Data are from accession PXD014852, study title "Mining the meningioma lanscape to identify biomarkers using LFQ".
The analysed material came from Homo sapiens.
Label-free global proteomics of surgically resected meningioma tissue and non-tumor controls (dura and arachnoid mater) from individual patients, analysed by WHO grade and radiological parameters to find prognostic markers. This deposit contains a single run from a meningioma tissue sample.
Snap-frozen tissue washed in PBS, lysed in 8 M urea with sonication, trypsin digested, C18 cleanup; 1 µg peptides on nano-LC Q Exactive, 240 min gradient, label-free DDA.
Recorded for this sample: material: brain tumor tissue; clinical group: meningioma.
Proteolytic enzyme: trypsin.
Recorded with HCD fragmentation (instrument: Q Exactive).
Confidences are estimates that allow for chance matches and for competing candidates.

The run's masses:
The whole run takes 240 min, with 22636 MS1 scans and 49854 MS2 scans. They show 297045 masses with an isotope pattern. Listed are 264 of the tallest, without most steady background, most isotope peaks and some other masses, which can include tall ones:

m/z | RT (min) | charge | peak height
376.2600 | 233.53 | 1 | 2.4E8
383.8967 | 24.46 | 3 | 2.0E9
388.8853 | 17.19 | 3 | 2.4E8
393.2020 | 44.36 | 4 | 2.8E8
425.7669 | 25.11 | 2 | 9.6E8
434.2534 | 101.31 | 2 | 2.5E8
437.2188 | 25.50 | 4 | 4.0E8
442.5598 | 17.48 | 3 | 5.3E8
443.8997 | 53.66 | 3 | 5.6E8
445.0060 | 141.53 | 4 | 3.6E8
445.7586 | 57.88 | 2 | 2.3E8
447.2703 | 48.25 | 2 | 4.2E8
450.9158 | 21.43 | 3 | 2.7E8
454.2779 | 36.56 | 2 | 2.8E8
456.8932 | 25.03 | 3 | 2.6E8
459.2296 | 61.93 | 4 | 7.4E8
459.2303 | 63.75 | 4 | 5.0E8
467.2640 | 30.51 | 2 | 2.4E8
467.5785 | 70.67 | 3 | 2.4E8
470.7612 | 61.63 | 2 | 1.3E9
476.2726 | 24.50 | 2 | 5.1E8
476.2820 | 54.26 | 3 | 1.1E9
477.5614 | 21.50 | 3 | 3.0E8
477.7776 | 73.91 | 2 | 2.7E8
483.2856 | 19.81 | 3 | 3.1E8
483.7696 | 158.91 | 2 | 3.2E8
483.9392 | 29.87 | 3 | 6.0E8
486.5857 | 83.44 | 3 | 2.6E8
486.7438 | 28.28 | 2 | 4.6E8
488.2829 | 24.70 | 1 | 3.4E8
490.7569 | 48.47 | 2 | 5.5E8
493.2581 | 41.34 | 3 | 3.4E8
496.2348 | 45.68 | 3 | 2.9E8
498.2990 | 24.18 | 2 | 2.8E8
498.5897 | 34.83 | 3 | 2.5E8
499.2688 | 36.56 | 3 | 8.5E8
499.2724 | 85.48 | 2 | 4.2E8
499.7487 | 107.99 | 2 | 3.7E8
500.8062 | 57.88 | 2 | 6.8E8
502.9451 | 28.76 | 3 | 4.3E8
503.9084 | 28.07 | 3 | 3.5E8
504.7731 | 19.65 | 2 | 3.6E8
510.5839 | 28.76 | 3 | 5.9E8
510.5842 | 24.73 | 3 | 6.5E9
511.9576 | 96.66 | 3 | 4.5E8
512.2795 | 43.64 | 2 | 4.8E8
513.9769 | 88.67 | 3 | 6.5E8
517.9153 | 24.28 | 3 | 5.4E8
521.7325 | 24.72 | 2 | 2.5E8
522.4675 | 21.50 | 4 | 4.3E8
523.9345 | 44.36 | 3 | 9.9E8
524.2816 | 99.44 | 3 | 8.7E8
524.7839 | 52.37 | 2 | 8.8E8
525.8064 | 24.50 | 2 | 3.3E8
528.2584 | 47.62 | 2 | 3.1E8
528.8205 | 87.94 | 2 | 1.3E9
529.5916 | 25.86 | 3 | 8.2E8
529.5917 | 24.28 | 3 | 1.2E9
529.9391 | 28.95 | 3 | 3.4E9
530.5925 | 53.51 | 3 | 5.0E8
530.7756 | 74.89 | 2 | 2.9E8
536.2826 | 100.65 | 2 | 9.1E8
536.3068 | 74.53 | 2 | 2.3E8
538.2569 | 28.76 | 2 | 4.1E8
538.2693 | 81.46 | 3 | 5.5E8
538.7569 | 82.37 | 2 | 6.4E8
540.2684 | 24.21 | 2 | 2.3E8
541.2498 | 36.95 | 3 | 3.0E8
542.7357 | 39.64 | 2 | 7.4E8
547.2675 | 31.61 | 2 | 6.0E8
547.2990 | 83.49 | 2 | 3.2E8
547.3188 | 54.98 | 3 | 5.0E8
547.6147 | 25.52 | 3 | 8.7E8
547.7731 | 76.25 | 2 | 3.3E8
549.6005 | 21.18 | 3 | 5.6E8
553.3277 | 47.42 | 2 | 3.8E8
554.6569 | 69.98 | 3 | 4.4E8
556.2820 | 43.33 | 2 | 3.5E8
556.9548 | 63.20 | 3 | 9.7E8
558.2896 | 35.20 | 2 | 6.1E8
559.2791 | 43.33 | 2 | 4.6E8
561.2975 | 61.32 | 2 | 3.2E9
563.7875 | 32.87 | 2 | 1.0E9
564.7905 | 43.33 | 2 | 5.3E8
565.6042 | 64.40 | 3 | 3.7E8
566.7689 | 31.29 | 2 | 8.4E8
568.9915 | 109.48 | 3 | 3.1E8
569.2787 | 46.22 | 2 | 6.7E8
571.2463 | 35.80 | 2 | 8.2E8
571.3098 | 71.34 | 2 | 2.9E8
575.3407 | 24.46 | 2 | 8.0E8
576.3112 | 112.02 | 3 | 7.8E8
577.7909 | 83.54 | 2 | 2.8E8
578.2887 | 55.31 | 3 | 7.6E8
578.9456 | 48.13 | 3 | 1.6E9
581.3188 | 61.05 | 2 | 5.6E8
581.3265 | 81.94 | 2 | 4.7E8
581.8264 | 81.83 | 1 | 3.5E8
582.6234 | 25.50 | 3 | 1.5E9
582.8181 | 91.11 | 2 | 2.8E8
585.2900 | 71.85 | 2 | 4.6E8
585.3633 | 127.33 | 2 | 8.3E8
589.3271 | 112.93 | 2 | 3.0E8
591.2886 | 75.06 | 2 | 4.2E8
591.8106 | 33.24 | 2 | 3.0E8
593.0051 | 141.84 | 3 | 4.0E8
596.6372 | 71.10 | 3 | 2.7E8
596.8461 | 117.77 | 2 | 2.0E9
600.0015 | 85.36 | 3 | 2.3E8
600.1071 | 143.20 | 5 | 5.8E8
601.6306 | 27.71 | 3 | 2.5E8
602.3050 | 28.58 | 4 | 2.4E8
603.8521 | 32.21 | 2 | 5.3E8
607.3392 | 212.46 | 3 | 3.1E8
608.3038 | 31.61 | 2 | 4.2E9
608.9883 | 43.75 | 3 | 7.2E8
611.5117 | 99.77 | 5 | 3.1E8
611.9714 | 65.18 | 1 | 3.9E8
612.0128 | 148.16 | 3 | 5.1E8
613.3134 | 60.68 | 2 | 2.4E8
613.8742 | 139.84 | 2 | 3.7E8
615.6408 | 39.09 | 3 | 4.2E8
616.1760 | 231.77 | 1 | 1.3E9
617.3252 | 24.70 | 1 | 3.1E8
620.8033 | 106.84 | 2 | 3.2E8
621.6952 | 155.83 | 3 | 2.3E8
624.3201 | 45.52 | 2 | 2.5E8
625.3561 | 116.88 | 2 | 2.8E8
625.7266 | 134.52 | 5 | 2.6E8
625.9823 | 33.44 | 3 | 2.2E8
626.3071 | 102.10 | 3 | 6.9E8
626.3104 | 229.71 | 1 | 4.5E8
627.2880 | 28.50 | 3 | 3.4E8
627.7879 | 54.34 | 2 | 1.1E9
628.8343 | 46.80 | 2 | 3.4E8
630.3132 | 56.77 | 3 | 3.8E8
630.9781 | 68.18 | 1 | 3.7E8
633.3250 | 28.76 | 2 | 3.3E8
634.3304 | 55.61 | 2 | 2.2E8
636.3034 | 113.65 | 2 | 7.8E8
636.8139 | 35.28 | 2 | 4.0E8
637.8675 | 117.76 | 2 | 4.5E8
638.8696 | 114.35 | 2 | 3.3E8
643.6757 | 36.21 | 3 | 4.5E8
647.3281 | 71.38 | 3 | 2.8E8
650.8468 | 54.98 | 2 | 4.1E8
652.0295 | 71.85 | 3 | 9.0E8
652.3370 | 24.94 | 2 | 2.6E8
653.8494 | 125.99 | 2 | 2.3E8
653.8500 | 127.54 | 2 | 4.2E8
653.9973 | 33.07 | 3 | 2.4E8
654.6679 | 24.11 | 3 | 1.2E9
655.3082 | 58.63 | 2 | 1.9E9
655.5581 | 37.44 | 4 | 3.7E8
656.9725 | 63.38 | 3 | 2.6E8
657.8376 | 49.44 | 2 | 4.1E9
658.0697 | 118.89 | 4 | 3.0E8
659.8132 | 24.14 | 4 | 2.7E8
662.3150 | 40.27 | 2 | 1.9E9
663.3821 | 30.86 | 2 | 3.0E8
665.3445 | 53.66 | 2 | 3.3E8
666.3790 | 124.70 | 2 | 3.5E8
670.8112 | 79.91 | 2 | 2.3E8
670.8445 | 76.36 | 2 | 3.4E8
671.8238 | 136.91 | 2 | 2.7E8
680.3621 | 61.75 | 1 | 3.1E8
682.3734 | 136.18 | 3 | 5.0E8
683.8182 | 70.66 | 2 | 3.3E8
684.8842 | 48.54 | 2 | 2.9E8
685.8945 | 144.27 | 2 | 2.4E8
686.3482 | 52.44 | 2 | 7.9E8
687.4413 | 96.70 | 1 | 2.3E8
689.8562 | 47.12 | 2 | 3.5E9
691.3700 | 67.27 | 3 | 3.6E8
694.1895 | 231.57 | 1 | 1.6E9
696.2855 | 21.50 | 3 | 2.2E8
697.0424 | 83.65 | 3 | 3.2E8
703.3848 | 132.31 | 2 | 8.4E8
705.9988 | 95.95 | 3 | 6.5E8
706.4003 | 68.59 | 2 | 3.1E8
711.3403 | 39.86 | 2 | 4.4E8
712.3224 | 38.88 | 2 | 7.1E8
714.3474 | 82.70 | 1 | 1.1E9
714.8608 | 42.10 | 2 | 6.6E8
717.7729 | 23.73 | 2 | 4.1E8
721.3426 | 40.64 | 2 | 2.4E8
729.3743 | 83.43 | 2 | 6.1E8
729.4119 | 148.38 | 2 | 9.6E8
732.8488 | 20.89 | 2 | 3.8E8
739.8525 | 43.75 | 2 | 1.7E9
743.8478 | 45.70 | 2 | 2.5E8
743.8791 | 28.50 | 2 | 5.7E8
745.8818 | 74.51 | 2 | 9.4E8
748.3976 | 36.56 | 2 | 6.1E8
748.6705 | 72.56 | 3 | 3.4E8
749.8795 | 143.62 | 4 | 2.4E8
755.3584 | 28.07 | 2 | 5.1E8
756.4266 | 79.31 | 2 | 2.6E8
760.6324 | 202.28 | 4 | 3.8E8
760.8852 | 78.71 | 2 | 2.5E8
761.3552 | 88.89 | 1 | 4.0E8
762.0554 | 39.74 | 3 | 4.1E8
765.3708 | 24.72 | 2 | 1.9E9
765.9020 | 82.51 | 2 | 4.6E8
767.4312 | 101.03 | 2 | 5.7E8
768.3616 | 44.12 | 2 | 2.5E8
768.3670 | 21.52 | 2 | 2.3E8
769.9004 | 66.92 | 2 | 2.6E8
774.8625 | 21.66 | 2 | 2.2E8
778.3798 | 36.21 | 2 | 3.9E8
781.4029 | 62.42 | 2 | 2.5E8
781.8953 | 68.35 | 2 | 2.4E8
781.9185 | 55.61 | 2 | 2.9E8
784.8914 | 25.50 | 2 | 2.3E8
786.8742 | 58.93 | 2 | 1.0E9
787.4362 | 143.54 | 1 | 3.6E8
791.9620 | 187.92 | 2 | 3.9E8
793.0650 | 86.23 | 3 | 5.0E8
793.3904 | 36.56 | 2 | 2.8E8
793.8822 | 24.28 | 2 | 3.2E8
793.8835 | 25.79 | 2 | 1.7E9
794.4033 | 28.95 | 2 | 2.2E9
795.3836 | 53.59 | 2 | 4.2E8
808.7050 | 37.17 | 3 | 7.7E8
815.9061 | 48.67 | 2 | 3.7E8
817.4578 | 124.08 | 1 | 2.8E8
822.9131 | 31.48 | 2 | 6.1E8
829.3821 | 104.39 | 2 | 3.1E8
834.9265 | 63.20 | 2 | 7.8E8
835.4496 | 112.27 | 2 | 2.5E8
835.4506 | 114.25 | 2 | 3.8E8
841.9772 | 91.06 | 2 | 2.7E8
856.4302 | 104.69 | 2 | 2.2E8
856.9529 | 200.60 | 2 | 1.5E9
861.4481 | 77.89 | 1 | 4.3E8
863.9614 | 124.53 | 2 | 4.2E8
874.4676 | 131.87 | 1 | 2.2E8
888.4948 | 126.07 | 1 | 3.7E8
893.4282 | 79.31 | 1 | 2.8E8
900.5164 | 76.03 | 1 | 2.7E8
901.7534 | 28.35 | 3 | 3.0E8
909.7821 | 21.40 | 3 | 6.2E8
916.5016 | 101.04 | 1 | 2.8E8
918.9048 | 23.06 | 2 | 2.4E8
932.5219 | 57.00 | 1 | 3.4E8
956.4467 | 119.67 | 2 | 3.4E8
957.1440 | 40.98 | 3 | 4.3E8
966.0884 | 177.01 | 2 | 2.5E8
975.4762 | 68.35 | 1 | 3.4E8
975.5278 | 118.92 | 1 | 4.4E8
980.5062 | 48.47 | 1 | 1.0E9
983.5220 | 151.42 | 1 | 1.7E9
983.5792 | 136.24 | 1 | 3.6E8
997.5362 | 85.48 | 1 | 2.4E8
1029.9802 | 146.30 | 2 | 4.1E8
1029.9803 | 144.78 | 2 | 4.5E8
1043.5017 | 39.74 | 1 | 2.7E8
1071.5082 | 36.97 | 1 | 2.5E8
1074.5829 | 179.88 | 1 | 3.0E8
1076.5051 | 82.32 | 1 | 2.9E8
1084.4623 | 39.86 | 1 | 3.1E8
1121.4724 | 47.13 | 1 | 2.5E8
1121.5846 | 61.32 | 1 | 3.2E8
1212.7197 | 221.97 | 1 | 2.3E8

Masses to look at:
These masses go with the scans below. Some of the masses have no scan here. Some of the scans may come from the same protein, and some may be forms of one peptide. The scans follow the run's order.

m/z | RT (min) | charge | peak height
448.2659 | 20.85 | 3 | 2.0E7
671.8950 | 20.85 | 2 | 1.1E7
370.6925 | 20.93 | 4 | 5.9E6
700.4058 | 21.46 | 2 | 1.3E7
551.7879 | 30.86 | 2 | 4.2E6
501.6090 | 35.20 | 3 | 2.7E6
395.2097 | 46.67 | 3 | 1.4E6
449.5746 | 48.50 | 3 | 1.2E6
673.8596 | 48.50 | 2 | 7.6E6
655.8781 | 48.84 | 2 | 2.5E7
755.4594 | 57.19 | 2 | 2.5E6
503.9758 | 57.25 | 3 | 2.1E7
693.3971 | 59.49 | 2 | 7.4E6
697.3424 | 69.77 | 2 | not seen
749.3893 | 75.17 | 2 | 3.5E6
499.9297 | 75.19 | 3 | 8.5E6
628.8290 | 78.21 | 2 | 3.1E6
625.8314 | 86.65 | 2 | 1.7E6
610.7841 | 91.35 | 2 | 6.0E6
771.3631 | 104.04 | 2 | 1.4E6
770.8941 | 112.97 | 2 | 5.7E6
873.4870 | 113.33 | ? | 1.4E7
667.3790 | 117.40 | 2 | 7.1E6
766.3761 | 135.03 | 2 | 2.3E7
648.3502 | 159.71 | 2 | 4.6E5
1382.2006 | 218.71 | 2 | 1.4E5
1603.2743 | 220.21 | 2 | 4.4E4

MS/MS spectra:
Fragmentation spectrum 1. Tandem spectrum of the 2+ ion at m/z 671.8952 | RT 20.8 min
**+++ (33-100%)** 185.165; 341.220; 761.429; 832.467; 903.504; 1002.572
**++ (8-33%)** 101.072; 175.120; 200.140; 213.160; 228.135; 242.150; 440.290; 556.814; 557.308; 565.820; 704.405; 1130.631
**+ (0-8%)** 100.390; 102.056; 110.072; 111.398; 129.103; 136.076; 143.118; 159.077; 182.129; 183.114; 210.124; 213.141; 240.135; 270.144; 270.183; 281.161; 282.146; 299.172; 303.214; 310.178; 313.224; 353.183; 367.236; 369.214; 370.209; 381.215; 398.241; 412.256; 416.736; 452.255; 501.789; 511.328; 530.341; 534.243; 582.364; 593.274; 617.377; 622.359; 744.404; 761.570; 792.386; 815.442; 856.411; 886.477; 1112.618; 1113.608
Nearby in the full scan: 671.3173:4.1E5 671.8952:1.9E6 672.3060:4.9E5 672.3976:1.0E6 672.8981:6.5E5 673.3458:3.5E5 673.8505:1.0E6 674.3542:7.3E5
Likeliest peptide: VIQVAAGSSNLKR
Confidence: 99%
From: Aldehyde dehydrogenase, mitochondrial (ALDH2, P05091)
Matched peaks:
m/z 175.120: y1
m/z 303.214: y2
m/z 530.341: y4
m/z 617.377: y5
m/z 704.405: y6
m/z 761.429: y7
m/z 381.215: y7 2+
m/z 832.467: y8
m/z 416.736: y8 2+
m/z 903.504: y9
m/z 452.255: y9 2+
m/z 1002.572: y10
m/z 501.789: y10 2+
m/z 1130.631: y11
m/z 565.820: y11 2+
m/z 622.359: y12 2+
m/z 213.160: b2
m/z 341.220: b3
m/z 440.290: b4
m/z 511.328: b5
m/z 582.364: b6
m/z 744.404: y7-NH3
m/z 815.442: y8-NH3
m/z 886.477: y9-NH3
m/z 1112.618: y11-H2O
m/z 1113.608: y11-NH3
m/z 556.814: y11-H2O 2+
m/z 557.308: y11-NH3 2+
m/z 185.165: a2
m/z 313.224: a3
m/z 200.140: int QV-CO
m/z 228.135: int QV
m/z 242.150: int IQ
m/z 299.172: int QVA
m/z 370.209: int QVAA
m/z 412.256: int IQVA
m/z 101.072: immonium Q

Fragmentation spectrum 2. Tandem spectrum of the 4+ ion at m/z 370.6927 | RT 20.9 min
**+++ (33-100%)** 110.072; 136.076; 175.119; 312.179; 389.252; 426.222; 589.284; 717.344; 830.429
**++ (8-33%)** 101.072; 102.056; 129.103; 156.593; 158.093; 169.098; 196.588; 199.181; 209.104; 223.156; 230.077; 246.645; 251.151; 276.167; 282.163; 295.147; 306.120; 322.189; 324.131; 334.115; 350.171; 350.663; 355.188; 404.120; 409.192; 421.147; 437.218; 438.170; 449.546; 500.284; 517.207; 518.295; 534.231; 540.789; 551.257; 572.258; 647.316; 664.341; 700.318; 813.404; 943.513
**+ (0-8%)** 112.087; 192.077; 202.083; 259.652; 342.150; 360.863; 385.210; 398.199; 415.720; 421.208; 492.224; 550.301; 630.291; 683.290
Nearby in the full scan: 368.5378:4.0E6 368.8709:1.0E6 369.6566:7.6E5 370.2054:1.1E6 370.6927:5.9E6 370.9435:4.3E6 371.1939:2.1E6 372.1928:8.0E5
Likeliest peptide: VNDAHLLQYNHR
Confidence: 99%
From: Galectin-3 (LGALS3, P17931)
Matched peaks:
m/z 175.119: y1
m/z 312.179: y2
m/z 156.593: y2 2+
m/z 426.222: y3
m/z 589.284: y4
m/z 295.147: y4 2+
m/z 717.344: y5
m/z 830.429: y6
m/z 415.720: y6 2+
m/z 943.513: y7
m/z 540.789: y8 2+
m/z 360.863: y8 3+
m/z 158.093: y1-NH3
m/z 409.192: y3-NH3
m/z 572.258: y4-NH3
m/z 700.318: y5-NH3
m/z 350.663: y5-NH3 2+
m/z 813.404: y6-NH3
m/z 202.083: int ND-CO
m/z 209.104: int AH
m/z 223.156: int HL-CO
m/z 230.077: int ND
m/z 251.151: int HL
m/z 322.189: int AHL
m/z 324.131: int DAH
m/z 437.218: int DAHL
m/z 518.295: int LLQY
m/z 101.072: immonium Q
m/z 110.072: immonium H
m/z 112.087: immonium R-NH3
m/z 136.076: immonium Y

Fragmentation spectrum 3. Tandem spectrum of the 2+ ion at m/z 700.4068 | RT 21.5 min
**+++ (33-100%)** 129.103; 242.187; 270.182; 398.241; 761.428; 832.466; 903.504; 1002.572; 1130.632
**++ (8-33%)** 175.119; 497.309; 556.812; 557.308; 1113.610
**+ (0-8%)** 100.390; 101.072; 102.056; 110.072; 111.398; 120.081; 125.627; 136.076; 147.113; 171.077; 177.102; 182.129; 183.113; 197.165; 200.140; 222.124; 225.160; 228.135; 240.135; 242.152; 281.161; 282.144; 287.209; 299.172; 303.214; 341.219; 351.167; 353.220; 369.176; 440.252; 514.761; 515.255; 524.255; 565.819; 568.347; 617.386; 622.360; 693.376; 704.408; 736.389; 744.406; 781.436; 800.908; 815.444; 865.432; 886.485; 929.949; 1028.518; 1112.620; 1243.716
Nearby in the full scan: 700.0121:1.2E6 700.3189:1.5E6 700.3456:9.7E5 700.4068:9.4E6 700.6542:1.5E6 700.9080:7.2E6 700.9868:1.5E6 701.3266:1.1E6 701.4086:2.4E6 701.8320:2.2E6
Against scan 1, the neutral mass is about 57.02 Da heavier. Recurring here: scan 1's y6, y7, y8, y9, y10, y11, y11 2+ and y12 2+. Moved by the same mass: that scan's b2 to 270.182, b3 to 398.241, b4 to 497.309, b5 to 568.347.
Likeliest peptide: (+57.02)-VIQVAAGSSNLKR
Confidence: 80%
From: Aldehyde dehydrogenase, mitochondrial (ALDH2, P05091), if the peptide is right
Matched peaks:
m/z 175.119: y1
m/z 303.214: y2
m/z 704.408: y6
m/z 761.428: y7
m/z 832.466: y8
m/z 903.504: y9
m/z 1002.572: y10
m/z 1130.632: y11
m/z 565.819: y11 2+
m/z 1243.716: y12
m/z 622.360: y12 2+
m/z 270.182: b2
m/z 398.241: b3
m/z 497.309: b4
m/z 568.347: b5
m/z 744.406: y7-NH3
m/z 815.444: y8-NH3
m/z 886.485: y9-NH3
m/z 1112.620: y11-H2O
m/z 1113.610: y11-NH3
m/z 556.812: y11-H2O 2+
m/z 557.308: y11-NH3 2+
m/z 129.103: a1
m/z 242.187: a2
m/z 200.140: int QV-CO
m/z 228.135: int QV
m/z 242.152: int IQ
m/z 299.172: int QVA
m/z 341.219: int IQV
m/z 101.072: immonium Q

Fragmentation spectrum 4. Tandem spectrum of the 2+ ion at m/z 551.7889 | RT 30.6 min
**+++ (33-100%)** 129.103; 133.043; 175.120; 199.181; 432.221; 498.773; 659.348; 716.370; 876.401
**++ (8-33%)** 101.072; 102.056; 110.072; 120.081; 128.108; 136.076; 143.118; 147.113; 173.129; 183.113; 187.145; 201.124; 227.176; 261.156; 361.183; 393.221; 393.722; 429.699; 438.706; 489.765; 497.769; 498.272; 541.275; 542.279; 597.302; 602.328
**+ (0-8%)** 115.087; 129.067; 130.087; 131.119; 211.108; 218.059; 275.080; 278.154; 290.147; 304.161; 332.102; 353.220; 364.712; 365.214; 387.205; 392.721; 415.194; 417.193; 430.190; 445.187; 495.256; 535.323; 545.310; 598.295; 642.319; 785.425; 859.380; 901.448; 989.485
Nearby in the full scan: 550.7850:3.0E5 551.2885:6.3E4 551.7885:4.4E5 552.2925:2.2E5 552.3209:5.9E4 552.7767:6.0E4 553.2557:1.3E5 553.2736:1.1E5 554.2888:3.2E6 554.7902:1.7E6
Likeliest peptide: LLC(+57.02)GGGIAADR
Confidence: 99%
From: Aldehyde dehydrogenase, mitochondrial (ALDH2, P05091)
Matched peaks:
m/z 175.120: y1
m/z 290.147: y2
m/z 361.183: y3
m/z 432.221: y4
m/z 545.310: y5
m/z 602.328: y6
m/z 659.348: y7
m/z 716.370: y8
m/z 876.401: y9
m/z 438.706: y9 2+
m/z 989.485: y10
m/z 227.176: b2
m/z 387.205: b3
m/z 415.194: y4-NH3
m/z 642.319: y7-NH3
m/z 859.380: y9-NH3
m/z 429.699: y9-H2O 2+
m/z 430.190: y9-NH3 2+
m/z 199.181: a2
m/z 218.059: int C(+57.02)G
m/z 275.080: int C(+57.02)GG
m/z 332.102: int C(+57.02)GGG
m/z 133.043: immonium C(cam)

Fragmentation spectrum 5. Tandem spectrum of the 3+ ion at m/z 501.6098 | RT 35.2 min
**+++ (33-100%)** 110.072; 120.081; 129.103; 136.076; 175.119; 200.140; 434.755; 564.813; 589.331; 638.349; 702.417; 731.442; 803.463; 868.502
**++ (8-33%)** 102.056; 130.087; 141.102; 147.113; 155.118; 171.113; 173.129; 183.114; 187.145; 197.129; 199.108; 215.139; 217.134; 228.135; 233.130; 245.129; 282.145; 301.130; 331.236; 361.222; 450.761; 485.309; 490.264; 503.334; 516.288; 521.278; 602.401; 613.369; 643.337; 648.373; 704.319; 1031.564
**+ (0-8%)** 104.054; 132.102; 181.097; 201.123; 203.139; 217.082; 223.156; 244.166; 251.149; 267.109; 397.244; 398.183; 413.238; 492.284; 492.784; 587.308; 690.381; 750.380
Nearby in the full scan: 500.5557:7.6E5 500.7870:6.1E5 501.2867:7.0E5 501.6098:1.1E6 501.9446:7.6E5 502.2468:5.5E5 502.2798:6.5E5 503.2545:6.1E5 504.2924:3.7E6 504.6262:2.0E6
Likeliest peptide: NIFPYHEVTVKR
Confidence: 99%
From: Glycogen debranching enzyme (AGL, P35573)
Matched peaks:
m/z 175.119: y1
m/z 503.334: y4
m/z 602.401: y5
m/z 731.442: y6
m/z 868.502: y7
m/z 434.755: y7 2+
m/z 1031.564: y8
m/z 516.288: y8 2+
m/z 564.813: y9 2+
m/z 638.349: y10 2+
m/z 228.135: b2
m/z 200.140: a2
m/z 173.129: int VT-CO
m/z 183.114: int VT-H2O
m/z 201.123: int VT
m/z 217.134: int FP-CO
m/z 245.129: int FP
m/z 267.109: int HE
m/z 301.130: int YH
m/z 398.183: int PYH
m/z 521.278: int IFPY
m/z 102.056: immonium E
m/z 110.072: immonium H
m/z 120.081: immonium F
m/z 136.076: immonium Y

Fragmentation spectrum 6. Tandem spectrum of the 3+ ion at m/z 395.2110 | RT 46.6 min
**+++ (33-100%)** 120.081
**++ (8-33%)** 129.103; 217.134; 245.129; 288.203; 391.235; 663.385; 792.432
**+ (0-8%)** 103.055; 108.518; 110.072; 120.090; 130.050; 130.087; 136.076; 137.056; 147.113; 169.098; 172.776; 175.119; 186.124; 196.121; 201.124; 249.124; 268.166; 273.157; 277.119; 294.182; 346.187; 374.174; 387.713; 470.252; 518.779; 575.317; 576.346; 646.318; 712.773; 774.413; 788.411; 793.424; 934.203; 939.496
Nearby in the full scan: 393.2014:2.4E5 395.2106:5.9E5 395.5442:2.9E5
Likeliest peptide: FPFESGKPFK
Confidence: 99%
From: Galectin-3 (LGALS3, P17931)
Matched peaks:
m/z 147.113: y1
m/z 294.182: y2
m/z 391.235: y3
m/z 196.121: y3 2+
m/z 663.385: y6
m/z 792.432: y7
m/z 939.496: y8
m/z 470.252: y8 2+
m/z 518.779: y9 2+
m/z 346.187: y9 3+
m/z 245.129: b2
m/z 129.103: y1-H2O
m/z 130.087: y1-NH3
m/z 774.413: y7-H2O
m/z 387.713: y7-H2O 2+
m/z 217.134: a2
m/z 186.124: int GK
m/z 249.124: int FE-CO
m/z 273.157: int SGK
m/z 277.119: int FE
m/z 374.174: int PFE
m/z 646.318: int PFESGK
m/z 120.081: immonium F

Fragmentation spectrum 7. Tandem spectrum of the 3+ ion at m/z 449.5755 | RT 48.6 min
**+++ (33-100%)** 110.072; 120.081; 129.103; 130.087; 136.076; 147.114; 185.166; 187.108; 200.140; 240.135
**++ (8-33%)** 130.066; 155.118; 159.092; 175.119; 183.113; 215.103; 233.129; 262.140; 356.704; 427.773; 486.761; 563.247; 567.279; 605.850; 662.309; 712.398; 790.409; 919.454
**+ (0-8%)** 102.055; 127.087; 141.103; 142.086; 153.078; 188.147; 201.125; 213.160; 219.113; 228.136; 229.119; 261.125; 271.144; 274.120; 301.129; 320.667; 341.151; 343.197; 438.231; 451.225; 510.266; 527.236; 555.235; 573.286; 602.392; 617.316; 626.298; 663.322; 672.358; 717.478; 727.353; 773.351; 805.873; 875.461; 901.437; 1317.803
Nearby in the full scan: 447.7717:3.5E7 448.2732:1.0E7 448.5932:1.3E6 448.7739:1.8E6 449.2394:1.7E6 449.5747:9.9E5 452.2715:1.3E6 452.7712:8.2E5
Relative to scan 5, the neutral mass is about 156.10 Da lighter. Recurring here: scan 5's b2. Shifted by that mass, divided by the ion's charge: that scan's y7 to 712.398 (y6 here), y7 2+ to 356.704 (y6 2+ here), y8 to 875.461 (y7 here), y8 2+ to 438.231 (y7 2+ here), y9 2+ to 486.761 (y8 2+ here).
Likeliest peptide: NIFPYHEVTVK
Confidence: 99%
From: Glycogen debranching enzyme (AGL, P35573)
Matched peaks:
m/z 147.114: y1
m/z 712.398: y6
m/z 356.704: y6 2+
m/z 875.461: y7
m/z 438.231: y7 2+
m/z 486.761: y8 2+
m/z 228.136: b2
m/z 901.437: b7
m/z 129.103: y1-H2O
m/z 130.087: y1-NH3
m/z 617.316: b5-H2O
m/z 200.140: a2
m/z 626.298: int PYHEV
m/z 102.055: immonium E
m/z 110.072: immonium H
m/z 120.081: immonium F
m/z 136.076: immonium Y

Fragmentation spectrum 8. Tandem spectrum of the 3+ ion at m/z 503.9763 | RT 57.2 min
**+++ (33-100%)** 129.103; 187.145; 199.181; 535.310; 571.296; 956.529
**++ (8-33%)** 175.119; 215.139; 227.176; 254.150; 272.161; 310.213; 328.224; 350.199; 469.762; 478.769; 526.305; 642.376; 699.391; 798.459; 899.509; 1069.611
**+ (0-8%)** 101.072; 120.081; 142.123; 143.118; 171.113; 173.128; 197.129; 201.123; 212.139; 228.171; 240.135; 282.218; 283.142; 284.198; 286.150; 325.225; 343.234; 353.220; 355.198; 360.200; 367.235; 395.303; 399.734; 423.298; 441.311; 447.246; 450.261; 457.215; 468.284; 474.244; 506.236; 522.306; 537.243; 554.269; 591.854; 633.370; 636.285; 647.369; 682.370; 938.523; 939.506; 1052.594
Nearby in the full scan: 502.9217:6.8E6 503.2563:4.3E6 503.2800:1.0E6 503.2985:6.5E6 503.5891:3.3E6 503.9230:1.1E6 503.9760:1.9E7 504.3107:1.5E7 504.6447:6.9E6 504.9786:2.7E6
Likeliest peptide: LITILGTVKPNANR
Confidence: 99%
From: Galectin-3 (LGALS3, P17931)
Matched peaks:
m/z 175.119: y1
m/z 360.200: y3
m/z 474.244: y4
m/z 571.296: y5
m/z 286.150: y5 2+
m/z 699.391: y6
m/z 350.199: y6 2+
m/z 798.459: y7
m/z 399.734: y7 2+
m/z 899.509: y8
m/z 450.261: y8 2+
m/z 956.529: y9
m/z 478.769: y9 2+
m/z 1069.611: y10
m/z 535.310: y10 2+
m/z 591.854: y11 2+
m/z 642.376: y12 2+
m/z 227.176: b2
m/z 328.224: b3
m/z 441.311: b4
m/z 457.215: y4-NH3
m/z 554.269: y5-NH3
m/z 682.370: y6-NH3
m/z 938.523: y9-H2O
m/z 939.506: y9-NH3
m/z 469.762: y9-H2O 2+
m/z 1052.594: y10-NH3
m/z 526.305: y10-H2O 2+
m/z 633.370: y12-H2O 2+
m/z 310.213: b3-H2O
m/z 423.298: b4-H2O
m/z 199.181: a2
m/z 143.118: int LG-CO
m/z 171.113: int LG
m/z 173.128: int TV-CO
m/z 187.145: int IT-CO
m/z 197.129: int IT-H2O
m/z 201.123: int TV
m/z 215.139: int IT
m/z 228.171: int VK
m/z 254.150: int LGT-H2O
m/z 272.161: int LGT
m/z 283.142: int PNA
m/z 284.198: int ILG
m/z 325.225: int VKP

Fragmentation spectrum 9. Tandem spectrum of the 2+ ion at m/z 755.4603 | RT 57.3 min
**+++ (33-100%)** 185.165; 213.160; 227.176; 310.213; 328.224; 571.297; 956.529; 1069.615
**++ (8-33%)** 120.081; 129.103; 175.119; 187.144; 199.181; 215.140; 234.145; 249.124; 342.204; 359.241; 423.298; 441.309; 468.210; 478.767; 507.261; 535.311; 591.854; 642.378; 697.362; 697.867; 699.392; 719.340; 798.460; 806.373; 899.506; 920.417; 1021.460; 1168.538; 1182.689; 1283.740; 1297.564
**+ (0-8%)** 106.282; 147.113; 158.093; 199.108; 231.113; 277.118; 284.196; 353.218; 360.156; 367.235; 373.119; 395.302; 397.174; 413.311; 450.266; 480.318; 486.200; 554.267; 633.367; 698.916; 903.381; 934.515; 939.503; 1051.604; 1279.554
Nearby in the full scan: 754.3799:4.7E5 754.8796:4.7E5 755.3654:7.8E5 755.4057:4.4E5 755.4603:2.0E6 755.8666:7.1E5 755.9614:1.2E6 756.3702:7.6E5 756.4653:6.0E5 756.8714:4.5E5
Same neutral mass as scan 8, in a different charge state and at about the same time. The peaks in common include scan 8's y7, y8, y9, y9 2+, y10, y10 2+, y11 2+ and y12 2+.
Likeliest peptide: LITILGTVKPNANR
Confidence: 99%
From: Galectin-3 (LGALS3, P17931)
Matched peaks:
m/z 175.119: y1
m/z 571.297: y5
m/z 699.392: y6
m/z 798.460: y7
m/z 899.506: y8
m/z 956.529: y9
m/z 478.767: y9 2+
m/z 1069.615: y10
m/z 535.311: y10 2+
m/z 1182.689: y11
m/z 591.854: y11 2+
m/z 1283.740: y12
m/z 642.378: y12 2+
m/z 698.916: y13 2+
m/z 227.176: b2
m/z 328.224: b3
m/z 441.309: b4
m/z 158.093: y1-NH3
m/z 554.267: y5-NH3
m/z 939.503: y9-NH3
m/z 1051.604: y10-H2O
m/z 633.367: y12-H2O 2+
m/z 310.213: b3-H2O
m/z 423.298: b4-H2O
m/z 199.181: a2
m/z 413.311: a4
m/z 187.144: int IT-CO
m/z 215.140: int IT
m/z 284.196: int ILG

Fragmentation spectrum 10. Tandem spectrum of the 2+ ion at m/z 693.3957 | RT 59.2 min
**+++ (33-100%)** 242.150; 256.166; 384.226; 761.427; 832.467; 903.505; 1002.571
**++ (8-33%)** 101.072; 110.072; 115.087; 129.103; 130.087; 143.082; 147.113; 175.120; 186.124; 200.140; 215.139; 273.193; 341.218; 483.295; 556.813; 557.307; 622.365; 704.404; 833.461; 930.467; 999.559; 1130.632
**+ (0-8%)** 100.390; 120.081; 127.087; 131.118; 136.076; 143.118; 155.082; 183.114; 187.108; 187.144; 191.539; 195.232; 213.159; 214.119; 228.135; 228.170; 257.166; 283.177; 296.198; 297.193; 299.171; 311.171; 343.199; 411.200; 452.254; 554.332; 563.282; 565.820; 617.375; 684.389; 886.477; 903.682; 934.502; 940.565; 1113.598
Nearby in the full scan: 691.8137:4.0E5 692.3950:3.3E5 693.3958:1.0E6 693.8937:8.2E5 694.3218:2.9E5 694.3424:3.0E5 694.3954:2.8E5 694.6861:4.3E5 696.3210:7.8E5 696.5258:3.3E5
Against scan 1, the neutral mass is about 43.00 Da heavier. Shared peaks include that scan's y7, y8, y9, y9 2+, y10, y11, y11 2+ and y12 2+. Shifted by that mass: that scan's b2 to 256.166, b3 to 384.226, b4 to 483.295, b5 to 554.332.
Likeliest peptide: (+43.01)-VIQVAAGSSNLKR
Confidence: 85%
From: Aldehyde dehydrogenase, mitochondrial (ALDH2, P05091)
Matched peaks:
m/z 175.120: y1
m/z 617.375: y5
m/z 704.404: y6
m/z 761.427: y7
m/z 832.467: y8
m/z 903.505: y9
m/z 452.254: y9 2+
m/z 1002.571: y10
m/z 1130.632: y11
m/z 565.820: y11 2+
m/z 622.365: y12 2+
m/z 143.082: b1
m/z 256.166: b2
m/z 384.226: b3
m/z 483.295: b4
m/z 554.332: b5
m/z 886.477: y9-NH3
m/z 1113.598: y11-NH3
m/z 556.813: y11-H2O 2+
m/z 557.307: y11-NH3 2+
m/z 115.087: a1
m/z 228.170: a2
m/z 684.389: prec-H2O 2+
m/z 200.140: int QV-CO
m/z 228.135: int QV
m/z 242.150: int IQ
m/z 299.171: int QVA
m/z 341.218: int IQV
m/z 101.072: immonium Q

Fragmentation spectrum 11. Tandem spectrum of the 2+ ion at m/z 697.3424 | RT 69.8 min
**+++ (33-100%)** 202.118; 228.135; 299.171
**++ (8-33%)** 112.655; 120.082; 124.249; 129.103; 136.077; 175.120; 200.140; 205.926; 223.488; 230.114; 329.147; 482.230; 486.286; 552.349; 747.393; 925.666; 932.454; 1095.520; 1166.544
Likeliest peptide: NLAYSSIYGSYR
Confidence: 90%
From: Cytoplasmic FMR1-interacting protein 1 (CYFIP1, Q7L576)
Matched peaks:
m/z 175.120: y1
m/z 482.230: y4
m/z 932.454: y8
m/z 1095.520: y9
m/z 1166.544: y10
m/z 228.135: b2
m/z 299.171: b3
m/z 200.140: a2
m/z 136.077: immonium Y

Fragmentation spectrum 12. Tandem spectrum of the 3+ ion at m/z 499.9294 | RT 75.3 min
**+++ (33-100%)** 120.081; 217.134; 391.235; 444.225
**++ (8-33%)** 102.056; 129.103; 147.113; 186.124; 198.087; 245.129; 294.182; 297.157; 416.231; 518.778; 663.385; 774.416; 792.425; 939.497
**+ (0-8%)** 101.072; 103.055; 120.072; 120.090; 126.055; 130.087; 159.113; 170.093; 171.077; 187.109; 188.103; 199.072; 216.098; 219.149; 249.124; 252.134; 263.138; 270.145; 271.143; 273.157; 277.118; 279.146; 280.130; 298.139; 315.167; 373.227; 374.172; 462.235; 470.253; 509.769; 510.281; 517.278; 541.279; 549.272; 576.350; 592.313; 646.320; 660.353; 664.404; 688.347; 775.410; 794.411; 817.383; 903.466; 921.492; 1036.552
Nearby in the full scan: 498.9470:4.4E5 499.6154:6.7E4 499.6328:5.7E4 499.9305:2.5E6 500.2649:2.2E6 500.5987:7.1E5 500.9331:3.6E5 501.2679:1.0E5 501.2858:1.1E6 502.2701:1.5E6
Relative to scan 6, this peptide measures about 314.16 Da heavier. Recurring here: scan 6's y1, y2, y3, y6, y7, y8, y8 2+ and y9 2+.
Likeliest peptide: QSVFPFESGKPFK
Confidence: 99%
From: Galectin-3 (LGALS3, P17931)
Matched peaks:
m/z 147.113: y1
m/z 294.182: y2
m/z 391.235: y3
m/z 576.350: y5
m/z 663.385: y6
m/z 792.425: y7
m/z 939.497: y8
m/z 470.253: y8 2+
m/z 1036.552: y9
m/z 518.778: y9 2+
m/z 592.313: y10 2+
m/z 216.098: b2
m/z 315.167: b3
m/z 462.235: b4
m/z 129.103: y1-H2O
m/z 130.087: y1-NH3
m/z 373.227: y3-H2O
m/z 774.416: y7-H2O
m/z 921.492: y8-H2O
m/z 509.769: y9-H2O 2+
m/z 198.087: b2-H2O
m/z 199.072: b2-NH3
m/z 297.157: b3-H2O
m/z 298.139: b3-NH3
m/z 444.225: b4-H2O
m/z 541.279: b5-H2O
m/z 688.347: b6-H2O
m/z 817.383: b7-H2O
m/z 101.072: a1
m/z 188.103: a2
m/z 159.113: int SV-CO
m/z 186.124: int GK
m/z 187.109: int SV
m/z 217.134: int FP-CO
m/z 245.129: int FP
m/z 249.124: int FE-CO
m/z 273.157: int SGK
m/z 277.118: int FE
m/z 374.172: int PFE
m/z 646.320: int PFESGK
m/z 102.056: immonium E
m/z 120.081: immonium F

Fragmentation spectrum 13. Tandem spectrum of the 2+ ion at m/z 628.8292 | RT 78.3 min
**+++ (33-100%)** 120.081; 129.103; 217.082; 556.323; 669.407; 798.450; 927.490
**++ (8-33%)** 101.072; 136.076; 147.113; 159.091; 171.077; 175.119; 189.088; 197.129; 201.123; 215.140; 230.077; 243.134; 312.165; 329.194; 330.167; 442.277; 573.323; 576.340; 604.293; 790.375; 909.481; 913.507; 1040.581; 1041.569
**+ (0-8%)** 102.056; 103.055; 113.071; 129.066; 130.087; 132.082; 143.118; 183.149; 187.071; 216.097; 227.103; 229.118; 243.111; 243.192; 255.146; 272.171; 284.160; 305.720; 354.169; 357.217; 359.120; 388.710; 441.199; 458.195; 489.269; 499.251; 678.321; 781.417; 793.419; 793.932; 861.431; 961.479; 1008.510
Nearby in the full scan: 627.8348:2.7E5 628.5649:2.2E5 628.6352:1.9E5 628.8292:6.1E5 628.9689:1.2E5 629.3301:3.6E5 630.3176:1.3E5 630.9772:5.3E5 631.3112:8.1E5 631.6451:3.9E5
Likeliest peptide: TDLEELNLGPR
Confidence: 99%
From: Arfaptin-1 (ARFIP1, P53367)
Matched peaks:
m/z 175.119: y1
m/z 272.171: y2
m/z 329.194: y3
m/z 442.277: y4
m/z 556.323: y5
m/z 669.407: y6
m/z 798.450: y7
m/z 927.490: y8
m/z 1040.581: y9
m/z 217.082: b2
m/z 330.167: b3
m/z 255.146: y2-NH3
m/z 312.165: y3-NH3
m/z 781.417: y7-NH3
m/z 909.481: y8-H2O
m/z 441.199: b4-H2O
m/z 189.088: a2
m/z 201.123: int DL-CO
m/z 215.140: int LE-CO
m/z 229.118: int DL
m/z 243.134: int LE
m/z 102.056: immonium E

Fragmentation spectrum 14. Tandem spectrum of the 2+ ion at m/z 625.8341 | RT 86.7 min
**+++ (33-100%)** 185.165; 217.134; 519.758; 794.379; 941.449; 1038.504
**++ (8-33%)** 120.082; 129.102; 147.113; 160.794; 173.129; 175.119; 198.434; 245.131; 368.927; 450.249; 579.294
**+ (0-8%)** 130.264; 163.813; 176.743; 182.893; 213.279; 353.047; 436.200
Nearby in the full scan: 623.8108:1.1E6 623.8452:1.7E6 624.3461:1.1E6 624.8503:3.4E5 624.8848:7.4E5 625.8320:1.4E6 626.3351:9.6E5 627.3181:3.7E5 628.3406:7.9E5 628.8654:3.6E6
Likeliest peptide: VLPFSQEFQR
Confidence: 99%
From: Cytoplasmic FMR1-interacting protein 1 (CYFIP1, Q7L576)
Matched peaks:
m/z 175.119: y1
m/z 450.249: y3
m/z 579.294: y4
m/z 794.379: y6
m/z 941.449: y7
m/z 1038.504: y8
m/z 519.758: y8 2+
m/z 185.165: a2
m/z 217.134: int PF-CO
m/z 245.131: int PF
m/z 120.082: immonium F

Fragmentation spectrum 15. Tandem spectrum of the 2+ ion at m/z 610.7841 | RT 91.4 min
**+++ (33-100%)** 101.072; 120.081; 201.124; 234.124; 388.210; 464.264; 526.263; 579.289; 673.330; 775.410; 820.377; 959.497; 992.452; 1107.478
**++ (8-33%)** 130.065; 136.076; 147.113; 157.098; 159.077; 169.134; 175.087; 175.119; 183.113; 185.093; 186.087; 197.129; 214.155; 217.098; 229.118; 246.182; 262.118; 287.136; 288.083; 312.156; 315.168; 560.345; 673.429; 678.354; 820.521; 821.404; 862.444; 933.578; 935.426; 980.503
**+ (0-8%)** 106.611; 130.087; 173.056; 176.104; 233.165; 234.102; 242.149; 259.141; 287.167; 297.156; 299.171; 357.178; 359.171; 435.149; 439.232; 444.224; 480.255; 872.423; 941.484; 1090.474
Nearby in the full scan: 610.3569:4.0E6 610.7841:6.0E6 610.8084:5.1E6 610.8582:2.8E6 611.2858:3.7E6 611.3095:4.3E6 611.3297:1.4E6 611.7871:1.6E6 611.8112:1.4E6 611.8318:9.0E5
Likeliest peptide: IDGDFFSYTR
Confidence: 99%
From: Aldehyde dehydrogenase, mitochondrial (ALDH2, P05091)
Matched peaks:
m/z 175.119: y1
m/z 439.232: y3
m/z 526.263: y4
m/z 673.330: y5
m/z 935.426: y7
m/z 992.452: y8
m/z 1107.478: y9
m/z 229.118: b2
m/z 259.141: y2-NH3
m/z 201.124: a2
m/z 288.083: int DGD
m/z 435.149: int DGDF
m/z 120.081: immonium F
m/z 136.076: immonium Y

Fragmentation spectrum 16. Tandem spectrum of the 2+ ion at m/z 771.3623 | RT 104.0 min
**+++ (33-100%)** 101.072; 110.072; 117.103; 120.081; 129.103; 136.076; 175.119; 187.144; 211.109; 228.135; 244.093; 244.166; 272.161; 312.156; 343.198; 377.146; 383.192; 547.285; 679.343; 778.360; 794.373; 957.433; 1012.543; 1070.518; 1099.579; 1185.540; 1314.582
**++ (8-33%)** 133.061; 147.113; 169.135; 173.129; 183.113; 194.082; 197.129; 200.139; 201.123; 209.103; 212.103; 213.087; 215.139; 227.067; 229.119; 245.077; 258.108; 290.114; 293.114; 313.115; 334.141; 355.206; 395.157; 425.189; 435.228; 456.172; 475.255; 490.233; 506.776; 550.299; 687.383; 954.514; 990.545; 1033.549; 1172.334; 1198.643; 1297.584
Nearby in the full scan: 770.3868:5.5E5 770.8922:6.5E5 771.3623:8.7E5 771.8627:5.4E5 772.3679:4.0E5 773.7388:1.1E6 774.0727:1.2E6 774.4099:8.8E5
Likeliest peptide: VQEDIYDEFVER
Confidence: 99%
From: Aldehyde dehydrogenase, mitochondrial (ALDH2, P05091)
Matched peaks:
m/z 175.119: y1
m/z 550.299: y4
m/z 679.343: y5
m/z 794.373: y6
m/z 957.433: y7
m/z 1070.518: y8
m/z 1185.540: y9
m/z 1314.582: y10
m/z 228.135: b2
m/z 211.109: b2-NH3
m/z 200.139: a2
m/z 101.072: immonium Q
m/z 120.081: immonium F
m/z 136.076: immonium Y

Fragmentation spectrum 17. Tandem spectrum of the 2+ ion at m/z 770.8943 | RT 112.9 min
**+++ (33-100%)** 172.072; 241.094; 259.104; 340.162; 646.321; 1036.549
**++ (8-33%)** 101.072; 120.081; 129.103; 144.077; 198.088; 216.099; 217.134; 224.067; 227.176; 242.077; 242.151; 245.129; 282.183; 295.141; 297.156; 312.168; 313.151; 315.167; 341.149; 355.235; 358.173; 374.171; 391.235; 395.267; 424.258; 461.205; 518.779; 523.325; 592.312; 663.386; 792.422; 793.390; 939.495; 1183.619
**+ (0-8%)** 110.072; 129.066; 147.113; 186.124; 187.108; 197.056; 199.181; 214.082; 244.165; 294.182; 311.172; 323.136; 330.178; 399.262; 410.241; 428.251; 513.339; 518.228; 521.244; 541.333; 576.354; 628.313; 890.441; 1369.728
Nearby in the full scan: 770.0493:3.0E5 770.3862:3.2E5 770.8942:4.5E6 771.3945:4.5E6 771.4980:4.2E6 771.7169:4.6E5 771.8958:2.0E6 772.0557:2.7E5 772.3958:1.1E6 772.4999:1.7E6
Compared with scan 12, this peptide measures about 43.01 Da heavier. Recurring here: that scan's y3, y5, y6, y7, y8, y9, y9 2+ and y10 2+. Moved by the same mass: that scan's b2 to 259.104, b3 to 358.173.
Likeliest peptide: (+43.01)-QSVFPFESGKPFK
Confidence: 90%
From: Galectin-3 (LGALS3, P17931)
Matched peaks:
m/z 147.113: y1
m/z 294.182: y2
m/z 391.235: y3
m/z 576.354: y5
m/z 663.386: y6
m/z 792.422: y7
m/z 939.495: y8
m/z 1036.549: y9
m/z 518.779: y9 2+
m/z 1183.619: y10
m/z 592.312: y10 2+
m/z 1369.728: y12
m/z 172.072: b1
m/z 259.104: b2
m/z 358.173: b3
m/z 129.103: y1-H2O
m/z 241.094: b2-H2O
m/z 242.077: b2-NH3
m/z 340.162: b3-H2O
m/z 341.149: b3-NH3
m/z 144.077: a1
m/z 330.178: a3
m/z 186.124: int GK
m/z 187.108: int SV
m/z 217.134: int FP-CO
m/z 245.129: int FP
m/z 374.171: int PFE
m/z 461.205: int PFES
m/z 518.228: int PFESG
m/z 521.244: int FPFE
m/z 646.321: int PFESGK
m/z 101.072: immonium Q
m/z 120.081: immonium F

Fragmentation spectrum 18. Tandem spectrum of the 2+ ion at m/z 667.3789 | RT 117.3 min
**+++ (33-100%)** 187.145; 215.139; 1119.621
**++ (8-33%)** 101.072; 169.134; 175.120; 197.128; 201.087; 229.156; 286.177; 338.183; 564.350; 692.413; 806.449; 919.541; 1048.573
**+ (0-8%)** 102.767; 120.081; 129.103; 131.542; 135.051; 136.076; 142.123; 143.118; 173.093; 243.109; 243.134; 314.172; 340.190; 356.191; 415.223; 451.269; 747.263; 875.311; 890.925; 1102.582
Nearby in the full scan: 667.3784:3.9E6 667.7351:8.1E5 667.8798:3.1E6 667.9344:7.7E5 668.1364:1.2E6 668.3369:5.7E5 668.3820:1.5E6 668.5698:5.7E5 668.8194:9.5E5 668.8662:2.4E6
Likeliest peptide: TLAELNQILYR
Confidence: 99%
From: Glycogen debranching enzyme (AGL, P35573)
Matched peaks:
m/z 175.120: y1
m/z 338.183: y2
m/z 451.269: y3
m/z 564.350: y4
m/z 692.413: y5
m/z 806.449: y6
m/z 919.541: y7
m/z 1048.573: y8
m/z 1119.621: y9
m/z 215.139: b2
m/z 286.177: b3
m/z 415.223: b4
m/z 1102.582: y9-NH3
m/z 197.128: b2-H2O
m/z 187.145: a2
m/z 173.093: int AE-CO
m/z 201.087: int AE
m/z 243.109: int NQ
m/z 243.134: int EL
m/z 314.172: int LAE
m/z 356.191: int LNQ
m/z 101.072: immonium Q
m/z 136.076: immonium Y

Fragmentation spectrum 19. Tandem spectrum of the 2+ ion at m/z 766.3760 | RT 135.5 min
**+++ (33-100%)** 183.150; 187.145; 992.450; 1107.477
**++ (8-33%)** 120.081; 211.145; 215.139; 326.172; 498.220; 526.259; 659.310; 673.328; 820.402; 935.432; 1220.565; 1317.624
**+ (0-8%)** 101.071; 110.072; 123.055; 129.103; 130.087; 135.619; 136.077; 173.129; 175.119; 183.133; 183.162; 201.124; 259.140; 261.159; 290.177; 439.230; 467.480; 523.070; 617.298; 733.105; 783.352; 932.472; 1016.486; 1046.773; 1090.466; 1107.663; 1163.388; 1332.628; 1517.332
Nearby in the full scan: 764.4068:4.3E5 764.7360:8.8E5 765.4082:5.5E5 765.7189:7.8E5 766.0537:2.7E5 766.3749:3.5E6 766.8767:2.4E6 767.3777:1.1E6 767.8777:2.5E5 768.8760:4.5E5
Against scan 15, this peptide measures about 311.18 Da heavier. The peaks in common include scan 15's y1, y3, y4, y5, y7, y8 and y9.
Likeliest peptide: TIPIDGDFFSYTR
Confidence: 99%
From: Aldehyde dehydrogenase, mitochondrial (ALDH2, P05091)
Matched peaks:
m/z 175.119: y1
m/z 439.230: y3
m/z 526.259: y4
m/z 673.328: y5
m/z 820.402: y6
m/z 935.432: y7
m/z 992.450: y8
m/z 1107.477: y9
m/z 1220.565: y10
m/z 1317.624: y11
m/z 659.310: y11 2+
m/z 215.139: b2
m/z 259.140: y2-NH3
m/z 187.145: a2
m/z 183.150: int IP-CO
m/z 211.145: int IP
m/z 326.172: int PID
m/z 498.220: int PIDGD
m/z 120.081: immonium F
m/z 136.077: immonium Y

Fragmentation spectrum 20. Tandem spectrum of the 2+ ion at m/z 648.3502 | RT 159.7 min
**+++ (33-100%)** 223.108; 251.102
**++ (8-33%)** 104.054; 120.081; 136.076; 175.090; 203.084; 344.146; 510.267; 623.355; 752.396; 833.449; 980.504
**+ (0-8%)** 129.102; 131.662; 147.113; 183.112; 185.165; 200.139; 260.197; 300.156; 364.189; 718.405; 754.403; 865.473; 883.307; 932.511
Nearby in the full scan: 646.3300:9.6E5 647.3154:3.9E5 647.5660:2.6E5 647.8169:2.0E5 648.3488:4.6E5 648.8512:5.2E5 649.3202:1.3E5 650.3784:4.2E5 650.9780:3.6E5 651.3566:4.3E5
Likeliest peptide: SYLVDLDMVLK
Confidence: 99%
From: Aldehyde dehydrogenase, mitochondrial (ALDH2, P05091)
Matched peaks:
m/z 147.113: y1
m/z 260.197: y2
m/z 718.405: y6
m/z 833.449: y7
m/z 932.511: y8
m/z 251.102: b2
m/z 364.189: b3
m/z 129.102: y1-H2O
m/z 223.108: a2
m/z 344.146: int DLD
m/z 104.054: immonium M
m/z 136.076: immonium Y

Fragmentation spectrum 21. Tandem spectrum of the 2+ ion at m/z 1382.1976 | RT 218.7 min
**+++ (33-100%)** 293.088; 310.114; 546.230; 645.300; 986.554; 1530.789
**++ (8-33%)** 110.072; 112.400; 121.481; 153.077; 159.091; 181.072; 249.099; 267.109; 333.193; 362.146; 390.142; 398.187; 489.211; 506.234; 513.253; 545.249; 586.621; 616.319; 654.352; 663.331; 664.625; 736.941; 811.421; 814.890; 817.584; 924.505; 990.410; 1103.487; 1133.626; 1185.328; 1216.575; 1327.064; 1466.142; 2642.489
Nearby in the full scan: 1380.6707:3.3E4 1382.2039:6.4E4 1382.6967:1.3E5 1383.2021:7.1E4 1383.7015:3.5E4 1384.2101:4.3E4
Likeliest peptide: (+43.01)-HEPVGVC(+57.02)GQIIPWNFPLLMQAWK
Confidence: 40%
From: Aldehyde dehydrogenase, mitochondrial (ALDH2, P05091), if the peptide is right
Matched peaks:
m/z 333.193: y2
m/z 663.331: y5
m/z 986.554: y8
m/z 1133.626: y9
m/z 1530.789: y12
m/z 181.072: b1
m/z 310.114: b2
m/z 506.234: b4
m/z 545.249: b5-H2O
m/z 990.410: b9-NH3
m/z 1103.487: b10-NH3
m/z 1216.575: b11-NH3
m/z 153.077: a1
m/z 513.253: int PVGVC(+57.02)
m/z 110.072: immonium H
m/z 159.091: immonium W

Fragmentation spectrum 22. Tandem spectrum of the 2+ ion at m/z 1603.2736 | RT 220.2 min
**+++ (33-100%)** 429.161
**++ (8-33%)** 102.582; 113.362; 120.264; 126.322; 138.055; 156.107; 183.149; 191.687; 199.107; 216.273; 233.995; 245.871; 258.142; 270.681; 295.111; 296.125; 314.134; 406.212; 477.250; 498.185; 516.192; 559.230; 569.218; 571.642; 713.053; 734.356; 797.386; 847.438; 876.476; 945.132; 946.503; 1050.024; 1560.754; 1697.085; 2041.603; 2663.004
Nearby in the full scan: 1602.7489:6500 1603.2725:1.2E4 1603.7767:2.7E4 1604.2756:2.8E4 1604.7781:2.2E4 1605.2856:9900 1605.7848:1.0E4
Likeliest peptide: MYPTDDSAPLPAGTLDQPLFEVIQEAMQK
Confidence: 60%
From: Glycogen debranching enzyme (AGL, P35573), if the peptide is right
Matched peaks:
m/z 406.212: y3
m/z 477.250: y4
m/z 734.356: y6
m/z 847.438: y7
m/z 946.503: y8
m/z 295.111: b2
m/z 258.142: y2-NH3

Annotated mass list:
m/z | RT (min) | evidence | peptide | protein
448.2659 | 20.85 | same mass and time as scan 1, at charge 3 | VIQVAAGSSNLKR | ALDH2
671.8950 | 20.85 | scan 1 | VIQVAAGSSNLKR | ALDH2
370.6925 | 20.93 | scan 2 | VNDAHLLQYNHR | LGALS3
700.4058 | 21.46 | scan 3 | (+57.02)-VIQVAAGSSNLKR (uncertain) | ALDH2, if the peptide is right
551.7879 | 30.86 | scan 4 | LLC(+57.02)GGGIAADR | ALDH2
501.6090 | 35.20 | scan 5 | NIFPYHEVTVKR | AGL
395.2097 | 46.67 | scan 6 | FPFESGKPFK | LGALS3
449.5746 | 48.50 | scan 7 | NIFPYHEVTVK | AGL
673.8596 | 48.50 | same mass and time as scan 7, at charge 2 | NIFPYHEVTVK | AGL
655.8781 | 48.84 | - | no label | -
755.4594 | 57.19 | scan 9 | LITILGTVKPNANR | LGALS3
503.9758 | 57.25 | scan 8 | LITILGTVKPNANR | LGALS3
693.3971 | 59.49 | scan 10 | (+43.01)-VIQVAAGSSNLKR | ALDH2
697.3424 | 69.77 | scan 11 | NLAYSSIYGSYR | CYFIP1
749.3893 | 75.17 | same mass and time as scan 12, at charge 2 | QSVFPFESGKPFK | LGALS3
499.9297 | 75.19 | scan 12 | QSVFPFESGKPFK | LGALS3
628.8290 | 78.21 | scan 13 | TDLEELNLGPR | ARFIP1
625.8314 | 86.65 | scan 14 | VLPFSQEFQR | CYFIP1
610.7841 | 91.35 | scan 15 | IDGDFFSYTR | ALDH2
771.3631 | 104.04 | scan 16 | VQEDIYDEFVER | ALDH2
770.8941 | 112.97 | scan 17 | (+43.01)-QSVFPFESGKPFK | LGALS3
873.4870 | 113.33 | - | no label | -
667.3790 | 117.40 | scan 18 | TLAELNQILYR | AGL
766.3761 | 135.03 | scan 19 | TIPIDGDFFSYTR | ALDH2
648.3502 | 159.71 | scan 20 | SYLVDLDMVLK | ALDH2
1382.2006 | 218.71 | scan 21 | (+43.01)-HEPVGVC(+57.02)GQIIPWNFPLLMQAWK (only a guess) | ALDH2, if the peptide is right
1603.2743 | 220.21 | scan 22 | MYPTDDSAPLPAGTLDQPLFEVIQEAMQK (uncertain) | AGL, if the peptide is right

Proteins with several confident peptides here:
- Scans 1, 4, 10, 15, 16, 19 and 20: 6 peptides of Aldehyde dehydrogenase, mitochondrial (ALDH2, P05091). These scans cover residues 134-144, 160-172, 269-281, 327-338 and 384-394 of its 517 residues. Scans 3 and 21 may belong here too.
- Scans 2, 6, 8, 9, 12 and 17: 4 peptides of Galectin-3 (LGALS3, P17931). These scans cover residues 131-144, 187-199 and 213-224 of its 250 residues.
- Scans 5, 7 and 18: 3 peptides of Glycogen debranching enzyme (AGL, P35573). These scans cover residues 900-910 and 1304-1315 of its 1532 residues. Scan 22 may belong here too.
- Scans 11 and 14: 2 peptides of Cytoplasmic FMR1-interacting protein 1 (CYFIP1, Q7L576). These scans cover residues 868-877 and 895-906 of its 1253 residues.